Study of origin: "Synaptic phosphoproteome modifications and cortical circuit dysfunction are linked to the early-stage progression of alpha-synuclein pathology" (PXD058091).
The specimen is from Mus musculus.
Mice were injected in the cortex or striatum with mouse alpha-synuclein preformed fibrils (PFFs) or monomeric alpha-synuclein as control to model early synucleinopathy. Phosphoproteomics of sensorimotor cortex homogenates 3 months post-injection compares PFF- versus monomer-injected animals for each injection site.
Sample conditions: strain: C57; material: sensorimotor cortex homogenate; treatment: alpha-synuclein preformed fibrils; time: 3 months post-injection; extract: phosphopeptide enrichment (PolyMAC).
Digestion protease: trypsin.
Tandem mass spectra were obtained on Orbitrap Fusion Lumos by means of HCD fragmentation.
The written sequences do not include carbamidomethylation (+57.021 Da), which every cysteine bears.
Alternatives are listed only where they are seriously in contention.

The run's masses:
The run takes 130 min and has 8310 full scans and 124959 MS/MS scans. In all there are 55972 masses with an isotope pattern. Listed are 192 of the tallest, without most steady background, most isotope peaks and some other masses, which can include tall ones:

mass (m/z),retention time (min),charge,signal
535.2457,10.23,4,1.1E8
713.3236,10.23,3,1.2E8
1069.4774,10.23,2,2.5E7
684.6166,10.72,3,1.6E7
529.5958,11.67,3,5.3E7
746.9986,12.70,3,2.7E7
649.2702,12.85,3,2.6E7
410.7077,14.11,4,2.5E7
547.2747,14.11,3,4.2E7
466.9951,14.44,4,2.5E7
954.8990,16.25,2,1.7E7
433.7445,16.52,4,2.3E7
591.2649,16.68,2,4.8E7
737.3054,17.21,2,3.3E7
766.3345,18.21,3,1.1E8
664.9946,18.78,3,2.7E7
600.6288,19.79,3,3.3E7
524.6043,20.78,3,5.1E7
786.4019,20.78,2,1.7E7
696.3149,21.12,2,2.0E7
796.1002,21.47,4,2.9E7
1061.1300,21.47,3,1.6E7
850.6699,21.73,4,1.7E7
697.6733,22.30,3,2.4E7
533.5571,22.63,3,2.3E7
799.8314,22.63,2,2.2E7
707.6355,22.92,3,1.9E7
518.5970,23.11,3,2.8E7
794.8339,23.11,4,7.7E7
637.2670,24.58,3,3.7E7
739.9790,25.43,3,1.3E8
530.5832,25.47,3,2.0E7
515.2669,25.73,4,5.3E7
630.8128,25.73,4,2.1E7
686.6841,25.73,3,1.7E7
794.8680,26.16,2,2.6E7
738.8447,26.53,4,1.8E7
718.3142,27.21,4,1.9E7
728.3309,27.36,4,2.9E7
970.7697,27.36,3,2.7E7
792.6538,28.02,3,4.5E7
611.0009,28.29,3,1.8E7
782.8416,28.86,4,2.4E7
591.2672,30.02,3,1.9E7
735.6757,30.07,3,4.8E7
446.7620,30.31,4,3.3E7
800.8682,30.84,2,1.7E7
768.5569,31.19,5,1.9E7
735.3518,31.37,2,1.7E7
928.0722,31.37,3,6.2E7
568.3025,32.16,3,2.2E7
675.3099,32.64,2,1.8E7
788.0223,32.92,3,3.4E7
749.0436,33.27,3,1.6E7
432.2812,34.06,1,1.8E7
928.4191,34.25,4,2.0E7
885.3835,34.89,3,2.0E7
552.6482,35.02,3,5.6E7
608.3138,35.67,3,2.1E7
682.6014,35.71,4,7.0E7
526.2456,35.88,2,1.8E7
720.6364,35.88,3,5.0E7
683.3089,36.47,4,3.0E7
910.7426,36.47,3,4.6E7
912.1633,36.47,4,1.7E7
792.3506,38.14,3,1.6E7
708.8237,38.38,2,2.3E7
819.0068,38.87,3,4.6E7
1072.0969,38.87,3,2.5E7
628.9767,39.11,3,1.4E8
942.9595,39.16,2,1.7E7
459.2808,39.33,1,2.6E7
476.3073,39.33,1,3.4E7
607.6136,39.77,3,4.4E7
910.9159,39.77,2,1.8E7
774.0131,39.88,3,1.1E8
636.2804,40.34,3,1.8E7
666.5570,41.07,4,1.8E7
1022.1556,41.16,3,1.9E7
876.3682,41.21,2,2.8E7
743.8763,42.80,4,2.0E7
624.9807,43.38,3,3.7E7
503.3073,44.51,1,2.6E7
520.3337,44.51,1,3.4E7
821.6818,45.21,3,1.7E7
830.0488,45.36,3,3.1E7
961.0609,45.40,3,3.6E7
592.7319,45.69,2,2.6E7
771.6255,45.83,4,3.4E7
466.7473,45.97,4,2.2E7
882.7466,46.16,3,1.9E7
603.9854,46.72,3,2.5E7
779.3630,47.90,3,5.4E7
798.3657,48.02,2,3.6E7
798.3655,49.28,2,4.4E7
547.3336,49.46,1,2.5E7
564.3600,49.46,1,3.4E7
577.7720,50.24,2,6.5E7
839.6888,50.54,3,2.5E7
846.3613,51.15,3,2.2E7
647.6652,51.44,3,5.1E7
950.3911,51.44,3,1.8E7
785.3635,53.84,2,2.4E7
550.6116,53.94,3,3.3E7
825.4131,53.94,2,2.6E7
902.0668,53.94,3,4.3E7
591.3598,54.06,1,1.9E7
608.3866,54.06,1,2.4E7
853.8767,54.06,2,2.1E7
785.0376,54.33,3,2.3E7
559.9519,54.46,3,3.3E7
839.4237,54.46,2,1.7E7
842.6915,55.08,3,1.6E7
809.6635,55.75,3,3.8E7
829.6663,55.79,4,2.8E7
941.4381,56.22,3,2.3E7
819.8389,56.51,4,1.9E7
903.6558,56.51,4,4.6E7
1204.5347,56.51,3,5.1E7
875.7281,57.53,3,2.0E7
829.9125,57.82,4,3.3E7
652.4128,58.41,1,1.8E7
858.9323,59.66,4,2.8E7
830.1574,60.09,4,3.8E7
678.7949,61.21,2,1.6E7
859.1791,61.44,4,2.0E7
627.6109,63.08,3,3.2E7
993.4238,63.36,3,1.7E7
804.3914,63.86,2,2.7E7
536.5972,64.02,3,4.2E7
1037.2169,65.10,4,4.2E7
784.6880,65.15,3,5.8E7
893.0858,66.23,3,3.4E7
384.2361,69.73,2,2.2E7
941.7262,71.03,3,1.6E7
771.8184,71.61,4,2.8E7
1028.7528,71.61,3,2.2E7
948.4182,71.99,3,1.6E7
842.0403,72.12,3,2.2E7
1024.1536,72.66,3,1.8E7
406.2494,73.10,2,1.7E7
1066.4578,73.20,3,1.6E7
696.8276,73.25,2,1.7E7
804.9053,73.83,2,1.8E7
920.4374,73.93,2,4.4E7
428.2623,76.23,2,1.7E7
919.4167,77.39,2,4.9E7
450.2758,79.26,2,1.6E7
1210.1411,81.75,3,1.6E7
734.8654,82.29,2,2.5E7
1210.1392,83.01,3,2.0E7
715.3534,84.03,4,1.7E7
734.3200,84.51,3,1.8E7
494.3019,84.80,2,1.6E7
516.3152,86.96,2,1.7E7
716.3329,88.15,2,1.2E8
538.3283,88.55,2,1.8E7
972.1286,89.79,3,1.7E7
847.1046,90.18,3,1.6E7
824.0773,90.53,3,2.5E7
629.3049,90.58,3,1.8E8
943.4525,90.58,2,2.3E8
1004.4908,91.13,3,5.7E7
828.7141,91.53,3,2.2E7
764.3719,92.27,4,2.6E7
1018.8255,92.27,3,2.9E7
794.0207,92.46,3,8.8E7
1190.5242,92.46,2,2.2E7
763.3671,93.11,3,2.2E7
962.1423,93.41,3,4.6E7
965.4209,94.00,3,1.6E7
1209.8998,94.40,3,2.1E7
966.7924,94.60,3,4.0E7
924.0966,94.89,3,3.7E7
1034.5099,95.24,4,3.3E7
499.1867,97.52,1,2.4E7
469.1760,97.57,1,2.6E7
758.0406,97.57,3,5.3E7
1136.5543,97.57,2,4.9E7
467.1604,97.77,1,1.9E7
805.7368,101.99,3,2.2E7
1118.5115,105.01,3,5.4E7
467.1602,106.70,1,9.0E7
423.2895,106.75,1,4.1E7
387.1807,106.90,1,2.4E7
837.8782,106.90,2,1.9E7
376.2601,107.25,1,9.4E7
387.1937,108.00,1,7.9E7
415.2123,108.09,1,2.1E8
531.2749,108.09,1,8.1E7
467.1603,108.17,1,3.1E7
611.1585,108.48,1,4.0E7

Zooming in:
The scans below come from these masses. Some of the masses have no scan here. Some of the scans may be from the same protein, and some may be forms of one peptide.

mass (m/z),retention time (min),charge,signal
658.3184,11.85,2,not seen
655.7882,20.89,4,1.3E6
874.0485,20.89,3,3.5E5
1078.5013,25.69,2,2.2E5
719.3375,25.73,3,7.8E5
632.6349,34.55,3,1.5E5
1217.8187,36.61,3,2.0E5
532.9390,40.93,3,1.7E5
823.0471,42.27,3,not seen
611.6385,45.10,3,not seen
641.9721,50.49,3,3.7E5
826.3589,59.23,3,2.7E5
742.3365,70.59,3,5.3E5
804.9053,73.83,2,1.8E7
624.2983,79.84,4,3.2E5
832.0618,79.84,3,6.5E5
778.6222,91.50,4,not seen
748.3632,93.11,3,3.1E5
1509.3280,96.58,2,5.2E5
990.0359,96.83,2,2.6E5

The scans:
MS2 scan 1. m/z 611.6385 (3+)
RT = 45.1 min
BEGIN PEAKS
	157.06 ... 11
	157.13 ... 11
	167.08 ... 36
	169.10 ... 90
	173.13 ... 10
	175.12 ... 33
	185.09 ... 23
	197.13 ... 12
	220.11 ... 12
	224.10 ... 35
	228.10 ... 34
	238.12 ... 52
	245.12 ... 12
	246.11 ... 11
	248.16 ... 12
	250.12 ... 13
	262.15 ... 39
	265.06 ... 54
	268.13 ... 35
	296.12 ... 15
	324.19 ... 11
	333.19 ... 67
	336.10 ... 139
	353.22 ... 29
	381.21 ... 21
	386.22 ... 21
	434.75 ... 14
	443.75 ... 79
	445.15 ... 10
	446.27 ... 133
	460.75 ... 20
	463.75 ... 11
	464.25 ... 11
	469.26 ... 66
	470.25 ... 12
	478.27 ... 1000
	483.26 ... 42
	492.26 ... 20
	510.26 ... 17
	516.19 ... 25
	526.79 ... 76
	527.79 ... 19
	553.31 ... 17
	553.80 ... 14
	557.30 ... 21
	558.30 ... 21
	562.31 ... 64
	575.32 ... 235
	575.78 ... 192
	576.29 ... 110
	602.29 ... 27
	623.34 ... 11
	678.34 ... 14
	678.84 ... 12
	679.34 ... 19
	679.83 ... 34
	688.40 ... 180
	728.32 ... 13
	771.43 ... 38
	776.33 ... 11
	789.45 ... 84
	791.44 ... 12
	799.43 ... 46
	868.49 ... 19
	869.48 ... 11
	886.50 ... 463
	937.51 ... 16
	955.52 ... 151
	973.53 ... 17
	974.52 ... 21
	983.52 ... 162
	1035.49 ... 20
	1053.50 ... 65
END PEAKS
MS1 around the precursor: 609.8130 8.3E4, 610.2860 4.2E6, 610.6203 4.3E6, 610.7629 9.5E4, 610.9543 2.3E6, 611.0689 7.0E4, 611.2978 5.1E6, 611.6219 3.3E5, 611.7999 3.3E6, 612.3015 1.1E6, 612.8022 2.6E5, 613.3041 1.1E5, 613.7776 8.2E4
Best hit: VPSPFRPSALPGM[Oxidation]CGSR via the M+1 peak
Conf.: 30%
Other candidates: none
Source protein: Protein ITPRID2 (Itprid2, Q922B9), if the peptide is right
Fragment assignments: 175.12 is y1 +R; 262.15 is y2 +S; 197.13 is b2 +VP; 381.21 is b4 +SP; 470.25 is b9 2+; 526.79 is b10 2+ +L; 575.32 is b11 2+ +P; 245.12 is y2-NH3; 353.22 is a4

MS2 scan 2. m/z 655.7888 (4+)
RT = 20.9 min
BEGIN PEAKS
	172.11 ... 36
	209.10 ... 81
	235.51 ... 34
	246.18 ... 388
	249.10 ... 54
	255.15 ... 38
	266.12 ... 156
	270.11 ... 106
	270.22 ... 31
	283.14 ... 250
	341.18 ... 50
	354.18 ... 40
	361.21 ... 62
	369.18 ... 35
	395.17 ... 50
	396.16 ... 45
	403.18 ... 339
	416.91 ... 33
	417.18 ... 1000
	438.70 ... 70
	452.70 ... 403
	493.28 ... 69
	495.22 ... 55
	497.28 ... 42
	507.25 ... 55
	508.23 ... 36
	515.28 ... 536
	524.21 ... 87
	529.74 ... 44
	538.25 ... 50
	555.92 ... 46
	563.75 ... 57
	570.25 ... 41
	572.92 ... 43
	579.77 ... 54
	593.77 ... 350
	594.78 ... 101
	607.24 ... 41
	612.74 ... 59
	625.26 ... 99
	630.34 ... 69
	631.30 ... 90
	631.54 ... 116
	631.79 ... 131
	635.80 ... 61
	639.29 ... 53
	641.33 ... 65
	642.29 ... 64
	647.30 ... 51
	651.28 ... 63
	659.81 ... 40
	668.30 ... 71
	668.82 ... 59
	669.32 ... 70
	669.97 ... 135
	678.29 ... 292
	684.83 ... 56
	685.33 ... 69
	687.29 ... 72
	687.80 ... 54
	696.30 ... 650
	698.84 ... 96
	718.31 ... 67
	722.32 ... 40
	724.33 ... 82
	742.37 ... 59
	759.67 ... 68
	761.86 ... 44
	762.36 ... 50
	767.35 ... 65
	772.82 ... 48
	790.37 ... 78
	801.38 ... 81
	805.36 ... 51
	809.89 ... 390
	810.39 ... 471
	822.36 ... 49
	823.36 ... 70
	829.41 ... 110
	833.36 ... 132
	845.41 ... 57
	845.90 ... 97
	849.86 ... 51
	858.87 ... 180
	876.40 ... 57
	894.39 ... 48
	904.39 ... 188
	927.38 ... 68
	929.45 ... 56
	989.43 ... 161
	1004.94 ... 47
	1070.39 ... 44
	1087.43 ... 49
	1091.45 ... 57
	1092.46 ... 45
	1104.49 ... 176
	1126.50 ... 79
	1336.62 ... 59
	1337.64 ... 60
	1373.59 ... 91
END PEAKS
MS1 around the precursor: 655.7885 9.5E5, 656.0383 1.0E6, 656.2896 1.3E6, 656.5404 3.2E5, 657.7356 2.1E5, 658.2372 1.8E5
Best hit: HQEETAHAPGQPLHCSTGS[Phospho]PGDVK
Conf.: 85%
Other candidates: HQEETAHAPGQPLHCST[Phospho]GSPGDVK (10%); HQEETAHAPGQPLHCS[Phospho]TGSPGDVK (5%)
Positional isomers that this scan does not fully resolve.
Source protein: Sickle tail protein (Skt, A2AQ25)
Fragment assignments for the leading candidate: 246.18 is y2 +VK; 361.21 is y3 +D; 515.28 is y5 +PG; 927.38 is y9; 612.74 is y11 2+ +HC; 858.87 is y16 2+; 572.92 is y16 3+; 894.39 is y17 2+ +A; 266.12 is b2 +HQ; 524.21 is b4 +EE; 625.26 is b5 +T; 696.30 is b6 +A; 833.36 is b7 +H; 417.18 is b7 2+; 904.39 is b8 +A; 452.70 is b8 2+; 529.74 is b10 2+ +PG; 593.77 is b11 2+ +Q; 642.29 is b12 2+ +P; 698.84 is b13 2+ +L; 497.28 is y5-H2O; 641.33 is y7-H3PO4; 742.37 is y8-H3PO4; 829.41 is y9-H3PO4; 989.43 is y10-H3PO4; 1070.39 is y10-NH3; 495.22 is y10-H3PO4 2+; 1126.50 is y11-H3PO4; 563.75 is y11-H3PO4 2+; 1336.62 is y13-H3PO4; 668.82 is y13-H3PO4 2+; 809.89 is y16-H3PO4 2+; 849.86 is y16-H2O 2+; 845.41 is y17-H3PO4 2+; 1104.49 is y21-H2O 2+; 249.10 is b2-NH3; 607.24 is b5-H2O; 678.29 is b6-H2O; 668.30 is a6; 805.36 is a7; 876.40 is a8; 631.30 is precursor-H3PO4 4+; 209.10 is int. AH; 270.11 is int. PGD; 283.14 is int. PGQ; 369.18 is int. PGDV; 493.28 is int. PGQPL; 508.23 is int. PLHC; 630.34 is int. PGQPLH; 669.32 is y13-H3PO4 2+ isotope; 810.39 is y16-H3PO4 2+ isotope; 845.90 is y17-H3PO4 2+ isotope

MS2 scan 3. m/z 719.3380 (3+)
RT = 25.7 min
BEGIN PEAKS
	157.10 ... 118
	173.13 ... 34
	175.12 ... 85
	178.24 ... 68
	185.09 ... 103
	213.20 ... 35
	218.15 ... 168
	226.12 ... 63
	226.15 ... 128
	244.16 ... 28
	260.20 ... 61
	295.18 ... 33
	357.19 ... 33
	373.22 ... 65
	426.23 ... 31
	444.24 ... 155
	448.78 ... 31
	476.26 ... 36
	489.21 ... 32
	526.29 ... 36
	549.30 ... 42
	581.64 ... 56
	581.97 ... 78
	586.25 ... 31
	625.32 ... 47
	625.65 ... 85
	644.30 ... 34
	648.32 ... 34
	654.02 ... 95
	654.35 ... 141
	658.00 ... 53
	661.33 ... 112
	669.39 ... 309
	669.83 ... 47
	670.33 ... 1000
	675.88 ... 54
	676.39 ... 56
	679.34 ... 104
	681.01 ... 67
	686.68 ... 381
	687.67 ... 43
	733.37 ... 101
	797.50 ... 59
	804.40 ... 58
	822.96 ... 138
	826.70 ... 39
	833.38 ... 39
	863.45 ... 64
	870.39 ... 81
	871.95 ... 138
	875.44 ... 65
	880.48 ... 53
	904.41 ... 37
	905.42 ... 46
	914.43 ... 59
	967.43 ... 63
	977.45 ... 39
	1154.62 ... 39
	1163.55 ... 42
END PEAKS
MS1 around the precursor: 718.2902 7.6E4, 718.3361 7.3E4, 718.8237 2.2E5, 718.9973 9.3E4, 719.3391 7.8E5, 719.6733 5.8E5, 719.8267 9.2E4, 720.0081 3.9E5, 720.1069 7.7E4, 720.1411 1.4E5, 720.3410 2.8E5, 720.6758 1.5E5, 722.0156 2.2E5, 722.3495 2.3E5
Best hit: S[Phospho]PM[Oxidation]PKS[Phospho]PVEEVKPKPEAK via the M+2 peak
Conf.: 99%
Other candidates: none
Source protein: Neurofilament medium polypeptide (Nefm, P08553)
Fragment assignments: 218.15 is y2 +AK; 444.24 is y4 +PE; 669.39 is y6 +PK; 448.78 is y8 2+ +VK; 1154.62 is y10 +EE; 675.88 is y12 2+ +PV; 871.95 is y15 2+ +PKS[Phospho]; 904.41 is b15 2+; 426.23 is y4-H2O; 822.96 is y15-H3PO4 2+; 863.45 is y15-NH3 2+

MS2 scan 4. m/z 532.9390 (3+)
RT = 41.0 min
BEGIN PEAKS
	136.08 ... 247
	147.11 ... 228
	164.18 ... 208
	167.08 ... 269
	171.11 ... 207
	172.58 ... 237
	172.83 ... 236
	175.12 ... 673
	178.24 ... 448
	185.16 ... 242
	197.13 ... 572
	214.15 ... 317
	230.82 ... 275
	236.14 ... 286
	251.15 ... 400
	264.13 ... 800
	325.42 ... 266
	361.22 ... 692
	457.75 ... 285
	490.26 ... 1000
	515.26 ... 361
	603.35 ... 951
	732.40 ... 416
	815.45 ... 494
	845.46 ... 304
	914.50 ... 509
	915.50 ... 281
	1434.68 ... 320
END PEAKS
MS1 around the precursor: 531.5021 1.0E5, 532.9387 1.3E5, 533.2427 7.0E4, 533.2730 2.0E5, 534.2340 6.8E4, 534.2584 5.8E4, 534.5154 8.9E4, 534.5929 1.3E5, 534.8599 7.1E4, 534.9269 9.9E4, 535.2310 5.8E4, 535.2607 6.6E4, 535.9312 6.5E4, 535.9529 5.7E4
Best hit: QLQSKS[Phospho]IELESVR
Conf.: 90%
Other candidates: QLQS[Phospho]KSIELESVR (10%)
Positional isomers that this scan does not fully resolve.
Source protein: Neurofilament medium polypeptide (Nefm, P08553)
Fragment assignments for the leading candidate: 175.12 is y1 +R; 361.22 is y3 +SV; 490.26 is y4 +E; 603.35 is y5 +L; 732.40 is y6 +E; 845.46 is y7 +I; 914.50 is y8-H3PO4; 457.75 is y8-H3PO4 2+; 214.15 is a2

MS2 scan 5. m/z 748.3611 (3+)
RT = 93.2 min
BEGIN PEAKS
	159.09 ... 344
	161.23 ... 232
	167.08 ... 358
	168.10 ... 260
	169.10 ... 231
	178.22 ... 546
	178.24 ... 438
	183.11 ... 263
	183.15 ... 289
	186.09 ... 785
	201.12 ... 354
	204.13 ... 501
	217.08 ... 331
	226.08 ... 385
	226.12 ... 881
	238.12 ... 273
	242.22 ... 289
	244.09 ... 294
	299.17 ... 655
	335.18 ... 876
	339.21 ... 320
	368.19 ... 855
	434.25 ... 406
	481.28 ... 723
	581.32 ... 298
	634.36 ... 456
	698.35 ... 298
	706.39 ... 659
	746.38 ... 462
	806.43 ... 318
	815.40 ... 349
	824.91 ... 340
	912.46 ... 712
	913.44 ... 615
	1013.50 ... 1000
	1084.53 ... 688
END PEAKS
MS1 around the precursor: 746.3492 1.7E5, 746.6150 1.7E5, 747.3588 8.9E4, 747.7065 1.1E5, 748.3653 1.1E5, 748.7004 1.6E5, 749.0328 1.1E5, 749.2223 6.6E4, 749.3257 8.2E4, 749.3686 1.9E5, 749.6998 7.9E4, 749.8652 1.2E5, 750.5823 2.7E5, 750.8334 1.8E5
Best hit: NAIS[Phospho]LPQLNQATYDSLVMGK
Conf.: 90%
Other candidates: none
Source protein: CDC42 effector protein 1 (Cdc42ep1, A0A0R4J0S1)
Fragment assignments: 204.13 is y2 +GK; 335.18 is y3 +M; 434.25 is y4 +V; 634.36 is y6 +SL; 912.46 is y8 +YD; 1013.50 is y9 +T; 1084.53 is y10 +A; 186.09 is b2 +NA; 299.17 is b3 +I; 368.19 is b4-H3PO4; 481.28 is b5-H3PO4; 706.39 is b7-H3PO4; 183.11 is int. SL-H2O; 201.12 is int. SL; 226.12 is int. PQ; 339.21 is int. LPQ

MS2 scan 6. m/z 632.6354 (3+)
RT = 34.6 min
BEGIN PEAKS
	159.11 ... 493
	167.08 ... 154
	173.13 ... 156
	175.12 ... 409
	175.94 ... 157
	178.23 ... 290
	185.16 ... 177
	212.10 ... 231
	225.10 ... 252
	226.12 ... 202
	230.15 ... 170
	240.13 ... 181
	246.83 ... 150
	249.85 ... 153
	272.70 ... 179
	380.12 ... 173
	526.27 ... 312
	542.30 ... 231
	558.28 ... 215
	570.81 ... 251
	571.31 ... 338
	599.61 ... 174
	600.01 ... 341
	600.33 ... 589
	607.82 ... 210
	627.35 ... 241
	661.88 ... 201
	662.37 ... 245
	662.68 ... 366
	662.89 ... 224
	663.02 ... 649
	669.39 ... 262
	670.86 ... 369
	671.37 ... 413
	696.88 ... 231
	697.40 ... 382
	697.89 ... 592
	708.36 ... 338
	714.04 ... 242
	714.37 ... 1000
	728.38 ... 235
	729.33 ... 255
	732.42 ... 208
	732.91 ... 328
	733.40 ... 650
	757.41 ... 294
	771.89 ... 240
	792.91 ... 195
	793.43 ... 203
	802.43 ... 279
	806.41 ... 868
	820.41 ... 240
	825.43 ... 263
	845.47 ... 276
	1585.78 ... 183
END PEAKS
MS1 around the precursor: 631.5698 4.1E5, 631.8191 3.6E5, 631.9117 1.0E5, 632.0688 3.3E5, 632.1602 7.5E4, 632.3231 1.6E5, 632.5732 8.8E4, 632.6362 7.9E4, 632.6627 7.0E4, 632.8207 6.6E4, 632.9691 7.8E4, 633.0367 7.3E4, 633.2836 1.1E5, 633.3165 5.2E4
Best hit: SVS[Phospho]SDSLGPPRPVSTSSR
Conf.: 60%
Other candidates: S[Phospho]VSSDSLGPPRPVSTSSR (20%); SVSS[Phospho]DSLGPPRPVSTSSR (10%)
Positional isomers that this scan does not fully resolve.
Source protein: Calmodulin-regulated spectrin-associated protein 3 (Camsap3, Q80VC9)
Fragment assignments for the leading candidate: 175.12 is y1 +R; 542.30 is y10 2+; 570.81 is y11 2+ +G; 627.35 is y12 2+ +L; 670.86 is y13 2+ +S; 728.38 is y14 2+ +D; 771.89 is y15 2+ +S; 806.41 is y16-H3PO4 2+; 159.11 is a2; 571.31 is y11 2+ isotope; 671.37 is y13 2+ isotope

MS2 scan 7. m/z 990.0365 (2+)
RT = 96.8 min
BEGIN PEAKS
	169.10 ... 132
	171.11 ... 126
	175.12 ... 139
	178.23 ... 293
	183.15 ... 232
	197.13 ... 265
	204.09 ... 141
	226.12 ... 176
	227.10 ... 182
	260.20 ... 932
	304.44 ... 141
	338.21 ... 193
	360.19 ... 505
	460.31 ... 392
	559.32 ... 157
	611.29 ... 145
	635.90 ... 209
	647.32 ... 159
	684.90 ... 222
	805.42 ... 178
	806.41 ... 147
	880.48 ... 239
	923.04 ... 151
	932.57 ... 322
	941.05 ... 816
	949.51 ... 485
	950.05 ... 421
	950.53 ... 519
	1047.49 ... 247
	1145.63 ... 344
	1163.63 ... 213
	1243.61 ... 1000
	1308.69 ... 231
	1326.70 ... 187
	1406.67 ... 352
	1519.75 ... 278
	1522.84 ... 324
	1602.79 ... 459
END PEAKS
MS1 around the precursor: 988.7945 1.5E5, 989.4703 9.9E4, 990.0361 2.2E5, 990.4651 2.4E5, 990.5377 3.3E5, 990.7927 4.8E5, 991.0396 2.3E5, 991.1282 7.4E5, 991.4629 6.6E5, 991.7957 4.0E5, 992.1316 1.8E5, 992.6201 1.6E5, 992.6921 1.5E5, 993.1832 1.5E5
Best hit: [Gln->pyro-Glu]-QILSADLRS[Phospho]PVYLTVLK
Conf.: 99%
Other candidates: none
Source protein: Puromycin-sensitive aminopeptidase (Npepps, Q11011)
Fragment assignments: 260.20 is y2 +LK; 460.31 is y4 +TV; 932.57 is y8; 338.21 is b3 +[Gln->pyro-Glu]-QIL; 611.29 is b6 +SAD; 880.48 is b8 +LR; 1047.49 is b9 +S[Phospho]; 1243.61 is b11 +PV; 1406.67 is b12 +Y; 1519.75 is b13 +L; 635.90 is y11-H3PO4 2+; 949.51 is b9-H3PO4; 1145.63 is b11-H3PO4; 1308.69 is b12-H3PO4; 1522.84 is b14-H3PO4; 1602.79 is b14-H2O; 197.13 is a2; 941.05 is precursor-H3PO4 2+; 360.19 is int. PVY

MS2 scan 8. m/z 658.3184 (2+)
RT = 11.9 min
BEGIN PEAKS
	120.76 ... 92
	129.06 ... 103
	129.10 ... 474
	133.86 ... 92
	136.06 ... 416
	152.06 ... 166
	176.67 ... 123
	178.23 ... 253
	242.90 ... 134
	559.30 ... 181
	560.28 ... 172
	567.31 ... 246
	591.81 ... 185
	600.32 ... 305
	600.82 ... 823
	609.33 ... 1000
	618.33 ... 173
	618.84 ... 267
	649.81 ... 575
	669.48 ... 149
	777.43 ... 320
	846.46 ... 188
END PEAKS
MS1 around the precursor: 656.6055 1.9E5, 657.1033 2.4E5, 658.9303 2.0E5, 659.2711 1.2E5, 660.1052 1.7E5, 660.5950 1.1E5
Best hit: QSRS[Phospho]PLPSHAR
Conf.: 85%
Other candidates: none
Source protein: Isoform 4 of Myelin basic protein (Mbp, P04370-4)
Fragment assignments: 567.31 is y5; 777.43 is y7 +PL; 846.46 is y8-H3PO4; 609.33 is precursor-H3PO4 2+; 649.81 is precursor-NH3 2+

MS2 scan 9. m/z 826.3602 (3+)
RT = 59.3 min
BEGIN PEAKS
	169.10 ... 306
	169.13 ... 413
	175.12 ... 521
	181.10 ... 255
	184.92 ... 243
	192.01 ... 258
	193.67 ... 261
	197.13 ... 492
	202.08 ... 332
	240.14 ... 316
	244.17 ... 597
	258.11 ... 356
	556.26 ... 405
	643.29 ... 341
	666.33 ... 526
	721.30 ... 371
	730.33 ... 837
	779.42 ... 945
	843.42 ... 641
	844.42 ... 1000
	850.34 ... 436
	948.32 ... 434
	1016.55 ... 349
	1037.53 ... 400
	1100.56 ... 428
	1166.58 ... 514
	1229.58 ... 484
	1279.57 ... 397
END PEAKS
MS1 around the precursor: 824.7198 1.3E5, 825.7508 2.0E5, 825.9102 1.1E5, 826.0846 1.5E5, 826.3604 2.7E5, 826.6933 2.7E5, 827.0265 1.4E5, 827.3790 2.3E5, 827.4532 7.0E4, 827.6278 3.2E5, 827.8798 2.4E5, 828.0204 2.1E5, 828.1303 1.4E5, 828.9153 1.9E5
Best hit: RSS[Phospho]AGS[Phospho]LESNVEGSIISSPHM[Oxidation]R
Conf.: 30%
Other candidates: RS[Phospho]SAGS[Phospho]LESNVEGSIISSPHM[Oxidation]R (30%); RS[Phospho]S[Phospho]AGSLESNVEGSIISSPHM[Oxidation]R (25%)
Positional isomers that this scan does not fully resolve.
Source protein: IQ motif and Sec7 domain 1 (Iqsec1, E9PUA3)
Fragment assignments for the leading candidate: 175.12 is y1 +R; 556.26 is y4 +PHM[Oxidation]; 643.29 is y5 +S; 730.33 is y6 +S; 843.42 is y7 +I; 1100.56 is y10 +GSI; 1229.58 is y11 +E; 948.32 is b8; 666.33 is y6-CH4SO; 779.42 is y7-CH4SO; 721.30 is b7-H3PO4; 850.34 is b8-H3PO4

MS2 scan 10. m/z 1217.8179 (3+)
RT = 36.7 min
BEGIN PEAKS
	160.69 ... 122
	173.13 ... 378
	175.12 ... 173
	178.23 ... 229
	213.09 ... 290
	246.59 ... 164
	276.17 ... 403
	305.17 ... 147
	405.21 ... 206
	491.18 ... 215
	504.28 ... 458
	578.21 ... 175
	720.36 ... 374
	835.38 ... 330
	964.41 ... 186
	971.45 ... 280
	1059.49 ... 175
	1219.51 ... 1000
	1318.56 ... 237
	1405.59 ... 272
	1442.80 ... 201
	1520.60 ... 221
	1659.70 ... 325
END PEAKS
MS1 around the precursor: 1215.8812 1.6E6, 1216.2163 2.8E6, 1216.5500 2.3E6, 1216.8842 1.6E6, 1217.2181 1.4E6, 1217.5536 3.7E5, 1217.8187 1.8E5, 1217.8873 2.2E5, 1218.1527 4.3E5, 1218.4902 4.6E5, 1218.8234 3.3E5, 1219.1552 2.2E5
Best hit: TVSTQHSTESQDNDQPDYDSVAS[Phospho]DEDTDVETR
Conf.: 90%
Other candidates: none
Source protein: ARF GTPase-activating protein GIT2 (Git2, Q9JLQ2)
Fragment assignments: 175.12 is y1 +R; 276.17 is y2 +T; 405.21 is y3 +E; 504.28 is y4 +V; 720.36 is y6 +TD; 835.38 is y7 +D; 964.41 is y8 +E; 971.45 is b9; 1219.51 is y11-H3PO4; 1318.56 is y12-H3PO4; 1405.59 is y13-H3PO4; 173.13 is a2; 213.09 is int. PD; 491.18 is int. PDYD; 578.21 is int. PDYDS

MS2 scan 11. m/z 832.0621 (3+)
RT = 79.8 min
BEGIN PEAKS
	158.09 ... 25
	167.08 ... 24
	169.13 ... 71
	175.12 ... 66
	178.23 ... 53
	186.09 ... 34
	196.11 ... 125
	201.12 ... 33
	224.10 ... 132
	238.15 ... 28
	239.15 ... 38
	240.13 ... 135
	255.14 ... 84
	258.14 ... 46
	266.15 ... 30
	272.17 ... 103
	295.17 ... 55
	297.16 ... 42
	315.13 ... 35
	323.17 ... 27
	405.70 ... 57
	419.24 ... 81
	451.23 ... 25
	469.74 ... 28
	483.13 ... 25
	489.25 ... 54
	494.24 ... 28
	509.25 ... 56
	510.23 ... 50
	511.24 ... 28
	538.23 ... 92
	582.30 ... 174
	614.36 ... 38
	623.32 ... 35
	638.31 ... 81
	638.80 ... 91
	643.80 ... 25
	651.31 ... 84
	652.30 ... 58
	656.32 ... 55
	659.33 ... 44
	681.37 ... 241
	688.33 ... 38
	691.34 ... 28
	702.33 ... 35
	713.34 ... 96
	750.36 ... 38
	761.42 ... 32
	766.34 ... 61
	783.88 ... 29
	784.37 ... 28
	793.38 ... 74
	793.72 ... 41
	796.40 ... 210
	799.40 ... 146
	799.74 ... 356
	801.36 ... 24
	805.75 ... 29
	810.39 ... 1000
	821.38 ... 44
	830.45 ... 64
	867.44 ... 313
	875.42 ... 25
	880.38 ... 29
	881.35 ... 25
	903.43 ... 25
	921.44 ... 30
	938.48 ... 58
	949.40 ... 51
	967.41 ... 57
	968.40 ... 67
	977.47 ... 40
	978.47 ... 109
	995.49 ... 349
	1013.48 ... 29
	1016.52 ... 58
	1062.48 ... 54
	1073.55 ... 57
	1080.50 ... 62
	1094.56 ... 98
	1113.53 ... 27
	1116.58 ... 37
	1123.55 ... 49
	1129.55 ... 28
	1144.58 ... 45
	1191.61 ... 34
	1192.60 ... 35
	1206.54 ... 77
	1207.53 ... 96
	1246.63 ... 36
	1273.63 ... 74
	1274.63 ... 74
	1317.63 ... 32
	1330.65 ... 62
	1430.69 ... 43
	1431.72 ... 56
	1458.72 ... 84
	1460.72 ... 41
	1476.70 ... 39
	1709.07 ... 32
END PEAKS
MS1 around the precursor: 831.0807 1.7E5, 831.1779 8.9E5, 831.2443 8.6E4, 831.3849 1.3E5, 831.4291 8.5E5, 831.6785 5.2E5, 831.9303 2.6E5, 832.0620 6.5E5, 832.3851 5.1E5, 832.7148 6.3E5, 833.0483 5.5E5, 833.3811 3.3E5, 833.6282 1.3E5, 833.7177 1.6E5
Best hit: GLSLSRFS[Phospho]WGAEGQKPGFGYGGR
Conf.: 98%
Other candidates: none
Source protein: Isoform 4 of Myelin basic protein (Mbp, P04370-4) (or a close relative)
Fragment assignments: 175.12 is y1 +R; 509.25 is y5; 656.32 is y6 +F; 713.34 is y7 +G; 810.39 is y8 +P; 405.70 is y8 2+; 938.48 is y9 +K; 469.74 is y9 2+; 1123.55 is y11 +GQ; 783.88 is y15 2+; 1062.48 is y19 2+; 258.14 is b3 +GLS; 614.36 is b6 +LSR; 761.42 is b7 +F; 158.09 is y1-NH3; 1113.53 is y21-H3PO4 2+; 240.13 is b3-H2O; 830.45 is b8-H3PO4; 1016.52 is b9-H3PO4; 1073.55 is b10-H3PO4; 1144.58 is b11-H3PO4; 1273.63 is b12-H3PO4; 1330.65 is b13-H3PO4; 1458.72 is b14-H3PO4; 799.40 is precursor-H3PO4 3+; 315.13 is int. EGQ; 799.74 is precursor-H3PO4 3+ isotope; 1274.63 is b12-H3PO4 isotope

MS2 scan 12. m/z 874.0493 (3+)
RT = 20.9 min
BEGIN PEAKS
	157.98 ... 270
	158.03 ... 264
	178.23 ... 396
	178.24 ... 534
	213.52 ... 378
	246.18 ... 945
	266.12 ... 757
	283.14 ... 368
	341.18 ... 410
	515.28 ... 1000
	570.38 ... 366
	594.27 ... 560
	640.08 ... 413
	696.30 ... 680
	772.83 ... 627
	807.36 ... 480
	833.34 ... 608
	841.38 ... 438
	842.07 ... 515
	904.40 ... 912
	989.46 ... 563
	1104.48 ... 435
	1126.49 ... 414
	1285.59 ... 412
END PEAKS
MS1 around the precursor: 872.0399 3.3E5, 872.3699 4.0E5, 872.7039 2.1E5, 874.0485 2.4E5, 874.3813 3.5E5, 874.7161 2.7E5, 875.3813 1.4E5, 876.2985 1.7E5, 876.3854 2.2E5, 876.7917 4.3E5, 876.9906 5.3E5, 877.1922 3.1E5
Best hit: HQEETAHAPGQPLHCSTGS[Phospho]PGDVK
Conf.: 45%
Other candidates: HQEETAHAPGQPLHCS[Phospho]TGSPGDVK (35%); HQEETAHAPGQPLHCST[Phospho]GSPGDVK (10%)
Positional isomers that this scan does not fully resolve.
Source protein: Sickle tail protein (Skt, A2AQ25)
Fragment assignments for the leading candidate: 246.18 is y2 +VK; 515.28 is y5 +PGD; 266.12 is b2 +HQ; 696.30 is b6; 904.40 is b8 +HA; 1126.49 is y11-H3PO4; 772.83 is y14-H2O 2+; 1104.48 is y21-H2O 2+; 841.38 is precursor-H3PO4 3+; 283.14 is int. PGQ

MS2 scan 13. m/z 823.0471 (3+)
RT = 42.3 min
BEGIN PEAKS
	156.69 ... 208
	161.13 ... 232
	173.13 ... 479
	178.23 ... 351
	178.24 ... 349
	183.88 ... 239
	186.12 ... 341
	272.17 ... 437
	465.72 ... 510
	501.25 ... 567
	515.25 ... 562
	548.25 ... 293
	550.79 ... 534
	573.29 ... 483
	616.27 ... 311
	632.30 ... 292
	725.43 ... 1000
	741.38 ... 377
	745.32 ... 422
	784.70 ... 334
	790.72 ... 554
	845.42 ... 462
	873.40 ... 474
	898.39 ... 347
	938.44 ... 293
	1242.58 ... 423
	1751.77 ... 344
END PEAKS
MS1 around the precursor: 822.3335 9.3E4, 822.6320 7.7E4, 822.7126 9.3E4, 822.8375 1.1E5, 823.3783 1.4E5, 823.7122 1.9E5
Best hit: GSGREEEKGVVTNGLDVS[Phospho]PAEEK
Conf.: 90%
Other candidates: none
Source protein: Neurofilament medium polypeptide (Nefm, P08553)
Fragment assignments: 573.29 is y5; 616.27 is b6; 745.32 is b7 +E; 873.40 is b8 +K; 465.72 is b9 2+ +G; 515.25 is b10 2+ +V; 741.38 is y7-H3PO4

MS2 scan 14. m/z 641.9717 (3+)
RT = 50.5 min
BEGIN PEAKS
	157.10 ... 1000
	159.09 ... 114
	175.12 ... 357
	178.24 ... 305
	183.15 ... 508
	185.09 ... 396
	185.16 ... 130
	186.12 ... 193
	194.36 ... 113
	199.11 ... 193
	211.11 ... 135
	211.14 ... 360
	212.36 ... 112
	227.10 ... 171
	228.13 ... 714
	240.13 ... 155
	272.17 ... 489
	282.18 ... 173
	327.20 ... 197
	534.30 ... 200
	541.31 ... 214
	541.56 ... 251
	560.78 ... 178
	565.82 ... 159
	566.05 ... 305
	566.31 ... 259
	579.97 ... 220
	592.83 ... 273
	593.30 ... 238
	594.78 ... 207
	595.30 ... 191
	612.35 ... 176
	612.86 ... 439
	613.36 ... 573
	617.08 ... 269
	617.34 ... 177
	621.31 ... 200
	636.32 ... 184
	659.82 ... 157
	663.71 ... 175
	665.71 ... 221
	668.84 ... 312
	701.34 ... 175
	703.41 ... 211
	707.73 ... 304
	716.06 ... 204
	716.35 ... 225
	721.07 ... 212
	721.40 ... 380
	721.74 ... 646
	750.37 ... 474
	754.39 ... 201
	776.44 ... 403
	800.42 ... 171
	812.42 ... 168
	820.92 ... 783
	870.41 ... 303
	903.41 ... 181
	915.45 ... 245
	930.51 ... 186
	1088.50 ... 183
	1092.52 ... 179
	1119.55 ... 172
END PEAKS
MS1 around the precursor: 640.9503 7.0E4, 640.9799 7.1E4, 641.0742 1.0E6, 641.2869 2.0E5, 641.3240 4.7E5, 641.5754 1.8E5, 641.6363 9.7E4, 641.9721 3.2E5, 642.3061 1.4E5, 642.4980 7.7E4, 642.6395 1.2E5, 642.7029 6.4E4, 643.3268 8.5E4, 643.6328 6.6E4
Best hit: INVYYNEAT[Phospho]GGKYVPR
Conf.: 99%
Other candidates: none
Source protein: Tubulin beta-4B chain (Tubb4b, P68372)
Fragment assignments: 175.12 is y1 +R; 272.17 is y2 +P; 186.12 is y3 2+ +V; 776.44 is y7; 228.13 is b2 +IN; 327.20 is b3 +V; 930.51 is y9-H3PO4; 750.37 is y13-H3PO4 2+; 211.11 is b2-NH3

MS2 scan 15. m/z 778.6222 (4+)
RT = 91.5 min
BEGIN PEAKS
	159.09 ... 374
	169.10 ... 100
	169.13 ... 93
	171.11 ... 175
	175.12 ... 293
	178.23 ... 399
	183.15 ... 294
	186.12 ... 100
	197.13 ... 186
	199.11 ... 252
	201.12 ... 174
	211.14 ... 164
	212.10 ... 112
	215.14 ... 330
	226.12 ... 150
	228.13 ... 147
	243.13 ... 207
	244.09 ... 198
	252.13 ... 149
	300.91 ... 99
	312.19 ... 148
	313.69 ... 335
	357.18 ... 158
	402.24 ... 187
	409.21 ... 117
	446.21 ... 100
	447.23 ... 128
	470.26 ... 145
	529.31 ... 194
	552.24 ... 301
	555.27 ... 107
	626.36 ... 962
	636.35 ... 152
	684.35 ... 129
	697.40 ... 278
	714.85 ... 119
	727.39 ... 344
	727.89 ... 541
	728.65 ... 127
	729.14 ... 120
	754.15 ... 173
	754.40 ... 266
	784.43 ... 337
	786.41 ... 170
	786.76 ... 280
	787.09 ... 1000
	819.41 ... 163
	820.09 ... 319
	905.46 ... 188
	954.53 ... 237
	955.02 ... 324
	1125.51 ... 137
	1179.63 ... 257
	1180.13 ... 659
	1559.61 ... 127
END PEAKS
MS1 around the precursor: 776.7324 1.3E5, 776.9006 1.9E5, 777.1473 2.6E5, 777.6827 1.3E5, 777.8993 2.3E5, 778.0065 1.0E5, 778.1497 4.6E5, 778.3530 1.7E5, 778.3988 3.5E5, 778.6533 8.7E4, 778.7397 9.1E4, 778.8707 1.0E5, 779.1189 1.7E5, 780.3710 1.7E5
Best hit: ELAGVLPQVHGS[Phospho]WESLNEDWSAPPASVR
Conf.: 50%
Other candidates: ELAGVLPQVHGSWES[Phospho]LNEDWSAPPASVR (35%)
Positional isomers that this scan does not fully resolve.
Source protein: CDC42 effector protein 1 (Cdc42ep1, A0A0R4J0S1)
Fragment assignments for the leading candidate: 175.12 is y1 +R; 529.31 is y5; 626.36 is y6 +P; 313.69 is y6 2+; 697.40 is y7 +A; 784.43 is y8 +S; 243.13 is b2 +EL; 470.26 is b5 +AGV; 215.14 is a2; 228.13 is int. AGV; 357.18 is int. LNE; 159.09 is immonium W

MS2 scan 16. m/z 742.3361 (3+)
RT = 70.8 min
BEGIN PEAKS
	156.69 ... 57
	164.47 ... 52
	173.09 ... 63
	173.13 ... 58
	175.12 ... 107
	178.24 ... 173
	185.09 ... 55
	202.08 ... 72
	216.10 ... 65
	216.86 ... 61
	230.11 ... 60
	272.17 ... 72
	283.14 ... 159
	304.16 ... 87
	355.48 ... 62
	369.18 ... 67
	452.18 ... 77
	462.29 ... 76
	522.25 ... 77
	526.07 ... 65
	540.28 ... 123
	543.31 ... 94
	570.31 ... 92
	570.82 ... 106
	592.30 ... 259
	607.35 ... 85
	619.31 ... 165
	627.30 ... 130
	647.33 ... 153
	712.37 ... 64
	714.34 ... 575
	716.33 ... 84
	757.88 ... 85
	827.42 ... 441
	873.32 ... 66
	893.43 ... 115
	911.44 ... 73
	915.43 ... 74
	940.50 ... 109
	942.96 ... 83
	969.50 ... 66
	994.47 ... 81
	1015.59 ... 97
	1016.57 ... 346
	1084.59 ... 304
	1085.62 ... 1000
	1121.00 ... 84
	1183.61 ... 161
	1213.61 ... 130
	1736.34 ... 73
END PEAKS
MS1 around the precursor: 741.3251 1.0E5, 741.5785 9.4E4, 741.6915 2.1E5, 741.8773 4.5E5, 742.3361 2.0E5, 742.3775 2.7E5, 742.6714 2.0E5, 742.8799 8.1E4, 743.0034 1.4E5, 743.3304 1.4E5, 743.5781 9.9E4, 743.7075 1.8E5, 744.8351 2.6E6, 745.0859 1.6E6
Best hit: S[Phospho]SAGSLESNVEGSIISSPHMR
Conf.: 25%
Other candidates: SSAGS[Phospho]LESNVEGSIISSPHMR (25%); SS[Phospho]AGSLESNVEGSIISSPHMR (25%); SSAGSLES[Phospho]NVEGSIISSPHMR (15%)
Positional isomers that this scan does not fully resolve.
Source protein: IQ motif and Sec7 domain 1 (Iqsec1, E9PUA3)
Fragment assignments for the leading candidate: 175.12 is y1 +R; 540.28 is y4 +PHM; 627.30 is y5 +S; 714.34 is y6 +S; 827.42 is y7 +I; 940.50 is y8 +I; 1213.61 is y11 +EGS; 911.44 is b19-H3PO4 2+; 216.10 is int. SAG

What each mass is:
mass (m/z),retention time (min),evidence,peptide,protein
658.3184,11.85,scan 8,QSRS[Phospho]PLPSHAR,Mbp
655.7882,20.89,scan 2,HQEETAHAPGQPLHCSTGS[Phospho]PGDVK (site uncertain),Skt
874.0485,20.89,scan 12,HQEETAHAPGQPLHCSTGS[Phospho]PGDVK (site uncertain),Skt
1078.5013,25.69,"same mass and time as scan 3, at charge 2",S[Phospho]PM[Oxidation]PKS[Phospho]PVEEVKPKPEAK via the M+2 peak,Nefm
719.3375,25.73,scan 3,S[Phospho]PM[Oxidation]PKS[Phospho]PVEEVKPKPEAK via the M+2 peak,Nefm
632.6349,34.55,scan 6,SVS[Phospho]SDSLGPPRPVSTSSR (site uncertain),Camsap3
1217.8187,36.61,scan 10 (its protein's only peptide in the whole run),TVSTQHSTESQDNDQPDYDSVAS[Phospho]DEDTDVETR,Git2 (rests on one peptide)
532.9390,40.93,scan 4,QLQSKS[Phospho]IELESVR (site uncertain),Nefm
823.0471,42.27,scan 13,GSGREEEKGVVTNGLDVS[Phospho]PAEEK,Nefm
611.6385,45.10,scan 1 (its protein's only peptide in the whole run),VPSPFRPSALPGM[Oxidation]CGSR via the M+1 peak (only a guess),"Itprid2, if the peptide is right (rests on one peptide)"
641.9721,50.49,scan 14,INVYYNEAT[Phospho]GGKYVPR,Tubb4b
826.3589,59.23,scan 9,RSS[Phospho]AGS[Phospho]LESNVEGSIISSPHM[Oxidation]R (site uncertain),Iqsec1
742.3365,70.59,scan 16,S[Phospho]SAGSLESNVEGSIISSPHMR (site uncertain),Iqsec1
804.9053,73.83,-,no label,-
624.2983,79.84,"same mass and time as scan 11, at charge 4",GLSLSRFS[Phospho]WGAEGQKPGFGYGGR,Mbp (or a close relative)
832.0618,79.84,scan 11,GLSLSRFS[Phospho]WGAEGQKPGFGYGGR,Mbp (or a close relative)
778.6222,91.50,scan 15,ELAGVLPQVHGS[Phospho]WESLNEDWSAPPASVR (site uncertain),Cdc42ep1
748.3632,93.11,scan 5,NAIS[Phospho]LPQLNQATYDSLVMGK,Cdc42ep1
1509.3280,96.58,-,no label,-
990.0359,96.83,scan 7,[Gln->pyro-Glu]-QILSADLRS[Phospho]PVYLTVLK,Npepps

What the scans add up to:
- Scans 3, 4 and 13: 3 peptides of Neurofilament medium polypeptide (Nefm, P08553). These scans cover residues 321-333, 605-622 and 752-774 of its 848 residues.
- Scans 5 and 15: 2 peptides of CDC42 effector protein 1 (Cdc42ep1, A0A0R4J0S1). These scans cover residues 118-137 and 357-384 of its 409 residues.
- Scans 8 and 11: 2 peptides of Isoform 4 of Myelin basic protein (Mbp, P04370-4). These scans cover residues 63-73 and 132-154 of its 195 residues. 1 of the peptides could also come from a close relative.
- Scans 9 and 16: 2 peptides of IQ motif and Sec7 domain 1 (Iqsec1, E9PUA3). These scans cover residues 922-943 of its 1099 residues.